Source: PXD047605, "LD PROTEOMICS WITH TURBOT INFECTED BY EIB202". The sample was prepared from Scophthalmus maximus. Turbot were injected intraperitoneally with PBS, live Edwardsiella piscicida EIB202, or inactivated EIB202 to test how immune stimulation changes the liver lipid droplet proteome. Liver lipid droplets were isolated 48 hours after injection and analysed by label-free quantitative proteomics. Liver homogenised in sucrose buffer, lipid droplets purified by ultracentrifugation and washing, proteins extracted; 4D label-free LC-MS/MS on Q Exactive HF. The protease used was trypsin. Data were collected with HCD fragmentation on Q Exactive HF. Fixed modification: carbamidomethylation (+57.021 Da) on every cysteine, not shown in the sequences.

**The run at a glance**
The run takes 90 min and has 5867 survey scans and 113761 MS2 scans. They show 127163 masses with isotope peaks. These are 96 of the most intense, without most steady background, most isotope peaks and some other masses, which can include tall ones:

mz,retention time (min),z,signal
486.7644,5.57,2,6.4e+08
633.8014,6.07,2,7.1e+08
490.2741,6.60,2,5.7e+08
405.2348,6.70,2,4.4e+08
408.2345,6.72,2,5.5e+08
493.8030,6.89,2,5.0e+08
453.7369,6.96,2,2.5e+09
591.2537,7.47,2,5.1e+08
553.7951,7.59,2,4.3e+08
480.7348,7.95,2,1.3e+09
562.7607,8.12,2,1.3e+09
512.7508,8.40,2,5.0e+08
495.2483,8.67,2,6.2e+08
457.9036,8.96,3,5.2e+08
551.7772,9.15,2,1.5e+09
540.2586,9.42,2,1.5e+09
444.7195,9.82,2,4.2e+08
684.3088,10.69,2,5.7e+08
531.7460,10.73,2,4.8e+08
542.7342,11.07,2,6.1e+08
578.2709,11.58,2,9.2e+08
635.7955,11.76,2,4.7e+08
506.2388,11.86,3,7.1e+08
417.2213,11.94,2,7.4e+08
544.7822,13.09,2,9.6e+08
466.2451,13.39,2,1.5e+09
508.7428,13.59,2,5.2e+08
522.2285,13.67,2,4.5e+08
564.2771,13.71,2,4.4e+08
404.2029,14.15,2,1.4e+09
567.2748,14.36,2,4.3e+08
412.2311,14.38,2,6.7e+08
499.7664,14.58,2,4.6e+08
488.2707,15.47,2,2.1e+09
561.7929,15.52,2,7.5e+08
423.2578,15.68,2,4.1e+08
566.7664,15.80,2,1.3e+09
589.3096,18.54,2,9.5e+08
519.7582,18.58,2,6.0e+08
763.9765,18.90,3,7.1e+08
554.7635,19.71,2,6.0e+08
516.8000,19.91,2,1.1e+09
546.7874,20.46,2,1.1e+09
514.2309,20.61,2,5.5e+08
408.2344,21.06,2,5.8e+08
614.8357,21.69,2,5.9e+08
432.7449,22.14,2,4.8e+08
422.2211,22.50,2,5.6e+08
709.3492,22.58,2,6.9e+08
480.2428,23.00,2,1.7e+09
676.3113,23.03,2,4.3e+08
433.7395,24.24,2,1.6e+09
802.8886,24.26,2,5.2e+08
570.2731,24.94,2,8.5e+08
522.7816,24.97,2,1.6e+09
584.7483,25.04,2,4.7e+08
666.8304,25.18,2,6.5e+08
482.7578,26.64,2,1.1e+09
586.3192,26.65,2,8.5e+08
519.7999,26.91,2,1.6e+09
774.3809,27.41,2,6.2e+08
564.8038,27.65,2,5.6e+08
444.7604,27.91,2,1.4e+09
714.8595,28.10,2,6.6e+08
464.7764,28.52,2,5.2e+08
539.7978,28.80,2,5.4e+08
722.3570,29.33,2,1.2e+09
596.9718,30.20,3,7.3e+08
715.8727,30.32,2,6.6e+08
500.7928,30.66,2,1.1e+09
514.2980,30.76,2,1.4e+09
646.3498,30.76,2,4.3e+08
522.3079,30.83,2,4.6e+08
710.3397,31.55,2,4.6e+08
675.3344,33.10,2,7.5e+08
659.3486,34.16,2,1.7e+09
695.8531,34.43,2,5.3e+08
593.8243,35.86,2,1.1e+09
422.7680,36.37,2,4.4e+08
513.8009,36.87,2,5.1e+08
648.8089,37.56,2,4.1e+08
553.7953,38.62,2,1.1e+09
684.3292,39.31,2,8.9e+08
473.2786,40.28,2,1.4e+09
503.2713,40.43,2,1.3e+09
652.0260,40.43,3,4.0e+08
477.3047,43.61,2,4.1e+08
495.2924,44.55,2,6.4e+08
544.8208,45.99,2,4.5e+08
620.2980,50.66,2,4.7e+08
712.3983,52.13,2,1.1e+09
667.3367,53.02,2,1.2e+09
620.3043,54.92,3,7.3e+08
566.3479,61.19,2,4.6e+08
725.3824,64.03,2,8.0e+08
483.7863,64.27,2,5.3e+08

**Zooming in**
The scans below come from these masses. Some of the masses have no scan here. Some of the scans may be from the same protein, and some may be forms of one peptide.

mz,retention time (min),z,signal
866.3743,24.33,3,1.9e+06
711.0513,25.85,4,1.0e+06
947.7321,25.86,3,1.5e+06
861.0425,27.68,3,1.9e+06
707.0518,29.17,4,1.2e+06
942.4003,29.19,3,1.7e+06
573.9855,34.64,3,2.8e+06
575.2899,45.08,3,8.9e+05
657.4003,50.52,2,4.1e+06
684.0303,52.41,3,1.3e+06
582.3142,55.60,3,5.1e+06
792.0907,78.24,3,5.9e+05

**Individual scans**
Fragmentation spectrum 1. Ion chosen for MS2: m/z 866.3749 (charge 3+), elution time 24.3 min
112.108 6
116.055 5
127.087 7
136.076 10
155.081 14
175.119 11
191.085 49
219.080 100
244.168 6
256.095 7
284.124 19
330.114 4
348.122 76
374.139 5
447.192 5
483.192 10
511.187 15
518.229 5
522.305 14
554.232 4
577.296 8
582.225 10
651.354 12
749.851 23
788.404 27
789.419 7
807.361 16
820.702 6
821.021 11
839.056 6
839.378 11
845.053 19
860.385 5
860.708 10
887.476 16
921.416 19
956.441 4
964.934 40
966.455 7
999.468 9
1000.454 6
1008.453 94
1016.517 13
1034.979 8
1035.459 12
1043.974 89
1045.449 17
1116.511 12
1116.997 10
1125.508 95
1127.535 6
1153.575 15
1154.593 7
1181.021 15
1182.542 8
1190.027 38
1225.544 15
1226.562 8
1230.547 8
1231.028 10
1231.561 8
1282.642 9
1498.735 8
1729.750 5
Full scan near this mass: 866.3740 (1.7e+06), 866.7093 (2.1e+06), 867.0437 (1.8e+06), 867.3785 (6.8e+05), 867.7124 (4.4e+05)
Match: M[Oxidation]AEYASSLDDSEEHEVHEAYLR (confident)
Peak identities: y1+ at 175.119, y4+ at 522.305, y5+ at 651.354, y6+ at 788.404, y7+ at 887.476, y8+ at 1016.517, y9+ at 1153.575, y9++ at 577.296, y12++ at 749.851, y13++ at 807.361, y15++ at 921.416, y16++ at 964.934, y17++ at 1008.453, y18++ at 1043.974, y19++ at 1125.508, y20++ at 1190.027, y21++ at 1225.544, b2+ at 219.080, b3+ at 348.122, b4+ at 511.187, b5+ at 582.225, y18-H2O++ at 1034.979, y18-NH3++ at 1035.459, y19-H2O++ at 1116.511, y19-NH3++ at 1116.997, y20-H2O++ at 1181.021, b2-CH4SO+ at 155.081, b3-CH4SO+ at 284.124, b3-H2O+ at 330.114, b4-CH4SO+ at 447.192, b5-CH4SO+ at 518.229, a2+ at 191.085, a4+ at 483.192, a5+ at 554.232, precursor-H2O+++ at 860.385, precursor-NH3+++ at 860.708, immonium Y at 136.076

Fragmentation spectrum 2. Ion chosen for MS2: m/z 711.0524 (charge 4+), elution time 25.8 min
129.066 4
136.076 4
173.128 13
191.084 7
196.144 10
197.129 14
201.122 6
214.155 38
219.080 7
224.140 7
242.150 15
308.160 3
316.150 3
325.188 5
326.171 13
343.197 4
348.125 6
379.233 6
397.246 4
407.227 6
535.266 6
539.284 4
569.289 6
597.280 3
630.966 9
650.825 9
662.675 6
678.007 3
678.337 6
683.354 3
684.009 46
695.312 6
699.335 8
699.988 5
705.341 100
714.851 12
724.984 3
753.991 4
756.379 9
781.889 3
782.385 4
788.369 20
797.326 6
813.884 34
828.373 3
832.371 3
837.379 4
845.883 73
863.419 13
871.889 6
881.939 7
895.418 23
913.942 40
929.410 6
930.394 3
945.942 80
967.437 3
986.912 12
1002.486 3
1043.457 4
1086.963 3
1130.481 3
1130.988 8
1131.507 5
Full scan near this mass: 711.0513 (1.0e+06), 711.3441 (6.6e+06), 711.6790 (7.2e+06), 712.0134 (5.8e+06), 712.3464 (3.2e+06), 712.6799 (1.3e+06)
Compared with scan 1, the neutral mass is about 244.08 Da heavier. The peaks in common include scan 1's b2+ and b3+. Shifted by that mass, divided by the ion's charge: that scan's y5+ to 895.418 (y7+ here), y9++ to 699.335 (y11++ here), y12++ to 871.889 (y14++ here), y13++ to 929.410 (y15++ here), y15++ to 1043.457 (y17++ here).
Match: M[Oxidation]AEYASSLDDSEEHEVHEAYLRED (fairly confident)
Peak identities: y7+ at 895.418, y11++ at 699.335, y13++ at 828.373, y14++ at 871.889, y15++ at 929.410, y16++ at 986.912, y17++ at 1043.457, y18++ at 1086.963, y18+++ at 724.984, y19++ at 1130.481, y19+++ at 753.991, b2+ at 219.080, b3+ at 348.125, a2+ at 191.084, immonium Y at 136.076, y19++ isotope at 1130.988

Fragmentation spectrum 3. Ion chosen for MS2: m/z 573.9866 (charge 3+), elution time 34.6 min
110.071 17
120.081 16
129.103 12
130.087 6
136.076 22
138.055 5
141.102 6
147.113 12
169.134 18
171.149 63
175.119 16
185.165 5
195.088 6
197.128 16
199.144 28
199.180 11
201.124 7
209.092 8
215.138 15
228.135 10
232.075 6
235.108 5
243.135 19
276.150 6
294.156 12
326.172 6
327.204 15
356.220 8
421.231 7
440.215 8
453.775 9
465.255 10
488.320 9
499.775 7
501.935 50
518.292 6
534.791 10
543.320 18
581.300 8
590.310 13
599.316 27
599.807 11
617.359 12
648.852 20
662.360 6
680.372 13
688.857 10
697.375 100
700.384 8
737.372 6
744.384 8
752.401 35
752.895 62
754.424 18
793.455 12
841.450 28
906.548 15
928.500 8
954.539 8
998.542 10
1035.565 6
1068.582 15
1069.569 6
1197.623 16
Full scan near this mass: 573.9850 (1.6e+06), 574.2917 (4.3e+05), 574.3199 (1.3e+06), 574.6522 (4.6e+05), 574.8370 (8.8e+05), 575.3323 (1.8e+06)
Match: VVQPVENLSHESLIR (confident)
Peak identities: y1+ at 175.119, y4+ at 488.320, y5+ at 617.359, y6+ at 754.424, y7+ at 841.450, y7++ at 421.231, y8+ at 954.539, y9+ at 1068.582, y9++ at 534.791, y10+ at 1197.623, y10++ at 599.316, y11++ at 648.852, y12++ at 697.375, y12+++ at 465.255, b2+ at 199.144, b3+ at 327.204, y10-H2O++ at 590.310, y12-NH3++ at 688.857, y13-H2O++ at 752.401, y13-NH3++ at 752.895, a2+ at 171.149, internal PV-CO at 169.134, internal PV at 197.128, internal LS at 201.124, internal VQ at 228.135, internal PVE at 326.172, internal PVEN at 440.215, immonium H at 110.071

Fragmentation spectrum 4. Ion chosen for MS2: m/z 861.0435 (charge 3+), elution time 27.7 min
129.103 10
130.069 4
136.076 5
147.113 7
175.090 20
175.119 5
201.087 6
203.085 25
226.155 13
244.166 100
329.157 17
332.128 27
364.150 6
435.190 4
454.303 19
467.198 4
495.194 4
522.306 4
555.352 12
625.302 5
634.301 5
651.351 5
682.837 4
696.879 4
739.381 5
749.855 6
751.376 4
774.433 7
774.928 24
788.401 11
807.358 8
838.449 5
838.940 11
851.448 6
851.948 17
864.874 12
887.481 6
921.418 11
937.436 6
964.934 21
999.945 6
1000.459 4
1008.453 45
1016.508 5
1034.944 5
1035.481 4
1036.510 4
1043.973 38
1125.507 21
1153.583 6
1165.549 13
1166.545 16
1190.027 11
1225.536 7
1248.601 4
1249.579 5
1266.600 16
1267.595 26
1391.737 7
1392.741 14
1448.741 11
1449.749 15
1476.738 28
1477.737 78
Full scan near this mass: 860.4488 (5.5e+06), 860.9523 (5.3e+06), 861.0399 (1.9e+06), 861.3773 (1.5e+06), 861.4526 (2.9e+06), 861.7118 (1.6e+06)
Compared with scan 1, the neutral mass is about 15.99 Da lighter. The peaks in common include that scan's y13++, y15++, y16++, y17++, y18++, y19++, y20++ and y21++. Shifted by that mass: that scan's b2+ to 203.085, b3+ to 332.128, b4+ to 495.194.
Match: MAEYASSLDDSEEHEVHEAYLR (confident)
Peak identities: y1+ at 175.119, y4+ at 522.306, y5+ at 651.351, y6+ at 788.401, y7+ at 887.481, y8+ at 1016.508, y9+ at 1153.583, y12++ at 749.855, y13++ at 807.358, y14++ at 864.874, y15++ at 921.418, y16++ at 964.934, y17++ at 1008.453, y18++ at 1043.973, y19++ at 1125.507, y20++ at 1190.027, y21++ at 1225.536, b2+ at 203.085, b3+ at 332.128, b4+ at 495.194, y17-NH3++ at 999.945, y18-H2O++ at 1034.944, a2+ at 175.090, a4+ at 467.198, internal AEY at 364.150, internal AEYA at 435.190, immonium Y at 136.076
Probably mixed in: GDRPPEVGEVETPLPK, 2+, precursor 860.45. Ions: y1+ at 147.113, y2+ at 244.166, b3+ at 329.157, y4+ at 454.303, y5+ at 555.352, b7+ at 751.376, b9+ at 937.436, b10+ at 1036.510, b11+ at 1165.549, b12+ at 1266.600, y13+ at 1391.737, b14+ at 1476.738

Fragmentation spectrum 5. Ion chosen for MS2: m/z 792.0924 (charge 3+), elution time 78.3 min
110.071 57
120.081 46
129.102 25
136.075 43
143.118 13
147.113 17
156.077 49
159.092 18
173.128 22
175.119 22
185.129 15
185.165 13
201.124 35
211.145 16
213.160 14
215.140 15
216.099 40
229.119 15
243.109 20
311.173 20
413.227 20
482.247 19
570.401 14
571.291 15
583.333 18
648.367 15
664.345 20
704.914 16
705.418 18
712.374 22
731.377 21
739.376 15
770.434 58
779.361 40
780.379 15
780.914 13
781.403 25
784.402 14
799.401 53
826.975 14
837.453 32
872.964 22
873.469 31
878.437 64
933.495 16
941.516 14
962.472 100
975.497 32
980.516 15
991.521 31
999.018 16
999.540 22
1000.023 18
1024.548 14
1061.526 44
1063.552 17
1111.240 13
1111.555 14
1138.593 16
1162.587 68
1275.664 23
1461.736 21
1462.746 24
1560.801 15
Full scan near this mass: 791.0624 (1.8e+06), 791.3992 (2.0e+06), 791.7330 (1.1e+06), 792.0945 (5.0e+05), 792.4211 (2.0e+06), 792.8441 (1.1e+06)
Match: LSQSTLALVDALTVYSEAVHTR (confident)
Peak identities: y1+ at 175.119, y3+ at 413.227, y5+ at 583.333, y6+ at 712.374, y7+ at 799.401, y8+ at 962.472, y9+ at 1061.526, y10+ at 1162.587, y11+ at 1275.664, y13+ at 1461.736, y13++ at 731.377, y14+ at 1560.801, y14++ at 780.914, y15++ at 837.453, y16++ at 872.964, b2+ at 201.124, y7-H2O+ at 781.403, b3-H2O+ at 311.173, a2+ at 173.128, internal LA at 185.129, internal LV-CO at 185.165, internal LV at 213.160, internal TL at 215.140, internal SQ at 216.099, immonium H at 110.071, immonium Y at 136.075, y16++ isotope at 873.469, y13+ isotope at 1462.746

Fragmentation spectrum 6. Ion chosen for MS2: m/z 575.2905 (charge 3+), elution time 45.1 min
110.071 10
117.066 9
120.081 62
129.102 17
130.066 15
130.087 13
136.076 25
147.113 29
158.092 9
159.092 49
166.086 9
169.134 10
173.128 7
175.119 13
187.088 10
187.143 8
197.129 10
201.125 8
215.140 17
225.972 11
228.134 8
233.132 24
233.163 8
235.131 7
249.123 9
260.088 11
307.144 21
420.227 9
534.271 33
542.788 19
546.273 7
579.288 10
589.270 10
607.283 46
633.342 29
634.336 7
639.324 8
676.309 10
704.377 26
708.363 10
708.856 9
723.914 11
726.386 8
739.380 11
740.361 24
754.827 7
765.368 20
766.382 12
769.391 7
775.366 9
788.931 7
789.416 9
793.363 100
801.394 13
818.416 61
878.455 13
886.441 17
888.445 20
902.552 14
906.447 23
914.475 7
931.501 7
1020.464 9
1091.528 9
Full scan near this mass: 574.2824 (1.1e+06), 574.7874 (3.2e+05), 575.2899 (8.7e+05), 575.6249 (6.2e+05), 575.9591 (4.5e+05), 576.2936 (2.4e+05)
Match: RFESSWINAVNLCK (confident)
Peak identities: y1+ at 147.113, y2+ at 307.144, y3+ at 420.227, y4+ at 534.271, y5+ at 633.342, y6+ at 704.377, y7+ at 818.416, y8+ at 931.501, b5+ at 607.283, b6+ at 793.363, b7+ at 906.447, b9+ at 1091.528, b9++ at 546.273, y1-H2O+ at 129.102, y1-NH3+ at 130.087, y7-NH3+ at 801.394, y8-NH3+ at 914.475, b5-H2O+ at 589.270, b7-H2O+ at 888.445, a5+ at 579.288, a6+ at 765.368, a7+ at 878.455, internal IN at 228.134, immonium F at 120.081, immonium W at 159.092

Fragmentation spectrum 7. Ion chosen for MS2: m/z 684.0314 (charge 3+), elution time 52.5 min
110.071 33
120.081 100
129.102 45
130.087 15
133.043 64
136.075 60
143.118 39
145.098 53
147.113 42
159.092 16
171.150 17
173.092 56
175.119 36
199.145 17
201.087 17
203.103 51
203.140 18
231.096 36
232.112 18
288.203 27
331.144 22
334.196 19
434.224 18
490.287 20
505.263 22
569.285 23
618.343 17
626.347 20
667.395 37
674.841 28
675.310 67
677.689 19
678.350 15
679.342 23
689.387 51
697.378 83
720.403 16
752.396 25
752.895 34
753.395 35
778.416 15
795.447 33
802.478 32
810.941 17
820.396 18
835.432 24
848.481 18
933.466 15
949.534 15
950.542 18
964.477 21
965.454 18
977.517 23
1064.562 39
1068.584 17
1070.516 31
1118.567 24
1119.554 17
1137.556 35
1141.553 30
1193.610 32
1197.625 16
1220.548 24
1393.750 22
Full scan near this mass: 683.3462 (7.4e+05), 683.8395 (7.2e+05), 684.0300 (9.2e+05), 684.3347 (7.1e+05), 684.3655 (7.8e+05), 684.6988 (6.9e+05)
Relative to scan 3, the neutral mass is about 330.13 Da heavier. Shared peaks include that scan's y1+, y9+, y10+ and y12++.
Match: GLCVVQPVENLSHESLIR (fairly confident)
Peak identities: y1+ at 175.119, y2+ at 288.203, y9+ at 1068.584, y10+ at 1197.625, y12+ at 1393.750, y12++ at 697.378, y14++ at 810.941, b3+ at 331.144, y13-H2O++ at 752.396, y13-NH3++ at 752.895, a2+ at 143.118, precursor-NH3+++ at 678.350, immonium H at 110.071, immonium C(cam) at 133.043, y13-NH3++ isotope at 753.395

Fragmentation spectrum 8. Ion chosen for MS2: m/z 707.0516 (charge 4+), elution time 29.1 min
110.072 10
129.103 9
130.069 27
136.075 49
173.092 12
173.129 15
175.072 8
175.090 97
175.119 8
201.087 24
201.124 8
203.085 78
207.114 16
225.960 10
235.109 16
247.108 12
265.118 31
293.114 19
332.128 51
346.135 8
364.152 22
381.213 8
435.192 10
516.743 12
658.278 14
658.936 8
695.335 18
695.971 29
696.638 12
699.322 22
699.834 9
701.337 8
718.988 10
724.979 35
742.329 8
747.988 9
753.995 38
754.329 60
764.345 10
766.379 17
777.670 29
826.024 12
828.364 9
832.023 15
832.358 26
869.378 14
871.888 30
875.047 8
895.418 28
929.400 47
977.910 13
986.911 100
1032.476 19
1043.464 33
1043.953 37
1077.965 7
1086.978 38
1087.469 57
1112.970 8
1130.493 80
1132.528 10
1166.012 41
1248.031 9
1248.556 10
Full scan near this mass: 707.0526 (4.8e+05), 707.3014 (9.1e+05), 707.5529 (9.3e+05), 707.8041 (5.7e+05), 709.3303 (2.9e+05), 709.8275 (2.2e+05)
Relative to scan 2, this peptide measures about 16.00 Da lighter. Shared peaks include scan 2's y14++, y15++, y16++, y17++, y18++, y18+++, y19++ and y19+++. Moved by the same mass: scan 2's b3+ to 332.128.
Match: MAEYASSLDDSEEHEVHEAYLRED (confident)
Peak identities: y5+ at 695.335, y6+ at 766.379, y7+ at 895.418, y8+ at 1032.476, y8++ at 516.743, y11++ at 699.322, y13++ at 828.364, y14++ at 871.888, y15++ at 929.400, y16++ at 986.911, y16+++ at 658.278, y17++ at 1043.464, y17+++ at 695.971, y18++ at 1086.978, y18+++ at 724.979, y19++ at 1130.493, y19+++ at 753.995, y20++ at 1166.012, y20+++ at 777.670, y21+++ at 832.023, y22+++ at 875.047, b2+ at 203.085, b3+ at 332.128, y16-H2O++ at 977.910, y18-H2O++ at 1077.965, a2+ at 175.090, internal AE-CO at 173.092, internal SL-CO at 173.129, internal SS at 175.072, internal AE at 201.087, internal SL at 201.124, internal YA-CO at 207.114, internal YA at 235.109, internal EY-CO at 265.118, internal EY at 293.114, internal AEY at 364.152, immonium H at 110.072, immonium Y at 136.075, y19+++ isotope at 754.329, y21+++ isotope at 832.358

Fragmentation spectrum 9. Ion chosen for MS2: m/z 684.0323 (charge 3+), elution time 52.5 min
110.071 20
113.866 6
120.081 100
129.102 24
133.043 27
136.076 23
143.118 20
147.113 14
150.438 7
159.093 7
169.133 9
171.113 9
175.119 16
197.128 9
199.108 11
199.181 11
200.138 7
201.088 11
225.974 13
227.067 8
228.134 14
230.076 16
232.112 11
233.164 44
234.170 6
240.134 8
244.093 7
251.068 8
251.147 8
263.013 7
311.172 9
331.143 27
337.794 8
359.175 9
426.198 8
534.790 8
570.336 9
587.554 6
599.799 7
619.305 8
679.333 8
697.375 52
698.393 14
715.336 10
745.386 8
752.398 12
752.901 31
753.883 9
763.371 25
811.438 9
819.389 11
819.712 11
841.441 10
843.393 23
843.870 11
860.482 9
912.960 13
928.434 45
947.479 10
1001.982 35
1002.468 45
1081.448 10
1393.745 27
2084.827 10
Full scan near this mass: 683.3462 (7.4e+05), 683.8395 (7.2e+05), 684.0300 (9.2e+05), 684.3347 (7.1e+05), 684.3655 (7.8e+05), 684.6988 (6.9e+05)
The same precursor as scan 7 and at about the same time. Recurring here: scan 7's b3+, y1+, y12+ and y12++.
Match: GLCVVQPVENLSHESLIR (fairly confident)
Peak identities: y1+ at 175.119, y9++ at 534.790, y12+ at 1393.745, y12++ at 697.375, b2+ at 171.113, b3+ at 331.143, y13-H2O++ at 752.398, a2+ at 143.118, internal CVV at 359.175, immonium H at 110.071, immonium C(cam) at 133.043

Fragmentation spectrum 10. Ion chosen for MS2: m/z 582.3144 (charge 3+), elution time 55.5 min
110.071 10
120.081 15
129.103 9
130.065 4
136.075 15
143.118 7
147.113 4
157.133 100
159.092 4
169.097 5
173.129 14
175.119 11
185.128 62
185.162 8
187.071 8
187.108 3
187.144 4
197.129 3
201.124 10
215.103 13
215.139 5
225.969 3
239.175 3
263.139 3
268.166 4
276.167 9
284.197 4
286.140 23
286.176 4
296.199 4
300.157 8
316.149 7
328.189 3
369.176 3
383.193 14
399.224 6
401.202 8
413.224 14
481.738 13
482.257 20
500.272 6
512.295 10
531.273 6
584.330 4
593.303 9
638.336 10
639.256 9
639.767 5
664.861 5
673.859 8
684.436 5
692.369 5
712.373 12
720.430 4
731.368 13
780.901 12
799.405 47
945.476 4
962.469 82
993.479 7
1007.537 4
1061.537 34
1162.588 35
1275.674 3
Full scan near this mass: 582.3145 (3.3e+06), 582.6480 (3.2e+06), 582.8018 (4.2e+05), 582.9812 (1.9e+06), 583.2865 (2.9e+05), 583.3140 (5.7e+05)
Compared with scan 5, the neutral mass is about 629.33 Da lighter. Shared peaks include that scan's y3+, y6+, y7+, y8+, y9+, y11+, y13++ and y14++.
Match: ALVDALTVYSEAVHTR (confident)
Peak identities: y1+ at 175.119, y2+ at 276.167, y3+ at 413.224, y4+ at 512.295, y6+ at 712.373, y7+ at 799.405, y8+ at 962.469, y8++ at 481.738, y9+ at 1061.537, y9++ at 531.273, y11+ at 1275.674, y11++ at 638.336, y12++ at 673.859, y13++ at 731.368, y14++ at 780.901, b2+ at 185.128, b3+ at 284.197, b4+ at 399.224, b11+ at 1162.588, a2+ at 157.133, internal TV-CO at 173.129, internal DA at 187.071, internal VD-CO at 187.108, internal LT-CO at 187.144, internal LT-H2O at 197.129, internal TV at 201.124, internal VD at 215.103, internal LT at 215.139, internal VY at 263.139, internal ALT-H2O at 268.166, internal VDA at 286.140, internal ALT at 286.176, internal DAL at 300.157, internal LVD at 328.189, internal DALT at 401.202, immonium H at 110.071, immonium Y at 136.075

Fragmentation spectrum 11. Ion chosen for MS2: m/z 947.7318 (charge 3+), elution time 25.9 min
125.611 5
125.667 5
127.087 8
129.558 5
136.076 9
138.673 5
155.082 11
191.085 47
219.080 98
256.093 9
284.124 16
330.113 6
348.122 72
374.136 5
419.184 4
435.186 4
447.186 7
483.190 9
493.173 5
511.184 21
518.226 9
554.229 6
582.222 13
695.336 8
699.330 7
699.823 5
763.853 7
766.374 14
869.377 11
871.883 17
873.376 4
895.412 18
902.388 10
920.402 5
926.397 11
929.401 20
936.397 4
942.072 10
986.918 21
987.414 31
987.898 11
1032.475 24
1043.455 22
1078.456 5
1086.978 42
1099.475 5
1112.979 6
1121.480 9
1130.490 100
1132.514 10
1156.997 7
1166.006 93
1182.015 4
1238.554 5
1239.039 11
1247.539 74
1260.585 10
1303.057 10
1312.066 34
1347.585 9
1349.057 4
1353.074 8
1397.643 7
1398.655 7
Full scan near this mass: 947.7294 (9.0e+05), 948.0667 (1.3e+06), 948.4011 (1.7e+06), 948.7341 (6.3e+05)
The same neutral mass as scan 2, in a different charge state and at about the same time. The peaks in common include scan 2's y7+, y11++, y14++, y15++, y16++, y17++, y18++ and y19++.
Match: M[Oxidation]AEYASSLDDSEEHEVHEAYLRED (confident)
Peak identities: y3+ at 419.184, y5+ at 695.336, y6+ at 766.374, y7+ at 895.412, y8+ at 1032.475, y10+ at 1260.585, y11+ at 1397.643, y11++ at 699.330, y12++ at 763.853, y14++ at 871.883, y15++ at 929.401, y16++ at 986.918, y17++ at 1043.455, y18++ at 1086.978, y19++ at 1130.490, y20++ at 1166.006, y21++ at 1247.539, y22++ at 1312.066, y23++ at 1347.585, b2+ at 219.080, b3+ at 348.122, b4+ at 511.184, b5+ at 582.222, b8+ at 869.377, y15-H2O++ at 920.402, y18-NH3++ at 1078.456, y19-H2O++ at 1121.480, y20-H2O++ at 1156.997, y21-H2O++ at 1238.554, y21-NH3++ at 1239.039, y22-H2O++ at 1303.057, b2-CH4SO+ at 155.082, b3-CH4SO+ at 284.124, b3-H2O+ at 330.113, b4-CH4SO+ at 447.186, b4-H2O+ at 493.173, b5-CH4SO+ at 518.226, a2+ at 191.085, a4+ at 483.190, a5+ at 554.229, precursor-CH4SO+++ at 926.397, precursor-NH3+++ at 942.072, internal AEYA at 435.186, immonium Y at 136.076, y16++ isotope at 987.414, y11+ isotope at 1398.655

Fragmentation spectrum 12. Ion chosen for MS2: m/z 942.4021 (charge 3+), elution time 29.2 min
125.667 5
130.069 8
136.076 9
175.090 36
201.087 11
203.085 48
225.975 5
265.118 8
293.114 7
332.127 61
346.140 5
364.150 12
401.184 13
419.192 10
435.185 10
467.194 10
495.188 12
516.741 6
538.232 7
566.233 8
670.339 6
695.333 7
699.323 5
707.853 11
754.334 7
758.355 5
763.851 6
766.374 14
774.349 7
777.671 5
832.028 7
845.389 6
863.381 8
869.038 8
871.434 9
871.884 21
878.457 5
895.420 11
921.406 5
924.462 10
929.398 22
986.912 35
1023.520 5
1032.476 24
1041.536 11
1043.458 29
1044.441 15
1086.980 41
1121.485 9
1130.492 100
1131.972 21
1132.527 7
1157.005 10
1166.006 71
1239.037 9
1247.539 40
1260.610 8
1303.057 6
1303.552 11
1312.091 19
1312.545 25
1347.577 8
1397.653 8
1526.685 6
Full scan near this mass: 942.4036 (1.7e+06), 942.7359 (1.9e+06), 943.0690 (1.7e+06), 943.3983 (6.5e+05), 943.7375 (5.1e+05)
The same neutral mass as scan 8, in a different charge state and at about the same time. Shared peaks include that scan's y14++, y15++, y16++, y17++, y18++, y19++, y20++ and y21+++.
Match: MAEYASSLDDSEEHEVHEAYLRED (confident)
Peak identities: y3+ at 419.192, y5+ at 695.333, y6+ at 766.374, y7+ at 895.420, y8+ at 1032.476, y8++ at 516.741, y11+ at 1397.653, y11++ at 699.323, y12+ at 1526.685, y12++ at 763.851, y14++ at 871.884, y15++ at 929.398, y16++ at 986.912, y17++ at 1043.458, y18++ at 1086.980, y19++ at 1130.492, y20++ at 1166.006, y21++ at 1247.539, y21+++ at 832.028, y23++ at 1347.577, b2+ at 203.085, b3+ at 332.127, b4+ at 495.188, b5+ at 566.233, y3-H2O+ at 401.184, y14-NH3++ at 863.381, y19-H2O++ at 1121.485, y20-H2O++ at 1157.005, y21-NH3++ at 1239.037, y22-H2O++ at 1303.057, y22-NH3++ at 1303.552, a2+ at 175.090, a4+ at 467.194, a5+ at 538.232, internal AE at 201.087, internal EY-CO at 265.118, internal EY at 293.114, internal AEY-H2O at 346.140, internal AEY at 364.150, internal AEYA at 435.185, immonium Y at 136.076

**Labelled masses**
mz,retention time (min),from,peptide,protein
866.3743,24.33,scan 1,M[Oxidation]AEYASSLDDSEEHEVHEAYLR,Direct IAP-binding protein with low pI (A0A2U9B455)
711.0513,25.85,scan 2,M[Oxidation]AEYASSLDDSEEHEVHEAYLRED,Direct IAP-binding protein with low pI (A0A2U9B455)
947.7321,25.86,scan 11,M[Oxidation]AEYASSLDDSEEHEVHEAYLRED,Direct IAP-binding protein with low pI (A0A2U9B455)
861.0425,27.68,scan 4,MAEYASSLDDSEEHEVHEAYLR,Direct IAP-binding protein with low pI (A0A2U9B455)
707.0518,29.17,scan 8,MAEYASSLDDSEEHEVHEAYLRED,Direct IAP-binding protein with low pI (A0A2U9B455)
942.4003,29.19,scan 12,MAEYASSLDDSEEHEVHEAYLRED,Direct IAP-binding protein with low pI (A0A2U9B455)
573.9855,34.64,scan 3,VVQPVENLSHESLIR,Direct IAP-binding protein with low pI (A0A2U9B455)
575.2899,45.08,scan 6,RFESSWINAVNLCK,Direct IAP-binding protein with low pI (A0A2U9B455)
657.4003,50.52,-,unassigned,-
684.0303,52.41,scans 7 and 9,GLCVVQPVENLSHESLIR,Direct IAP-binding protein with low pI (A0A2U9B455)
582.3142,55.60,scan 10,ALVDALTVYSEAVHTR,Direct IAP-binding protein with low pI (A0A2U9B455)
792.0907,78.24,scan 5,LSQSTLALVDALTVYSEAVHTR,Direct IAP-binding protein with low pI (A0A2U9B455)

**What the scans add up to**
- Scans 1, 2, 3, 4, 5, 6, 7, 8, 9, 10, 11 and 12: 7 peptides of Direct IAP-binding protein with low pI (LOC118299859, A0A2U9B455). These scans cover residues 70-87, 101-122, 164-177 and 231-254 of its 254 residues.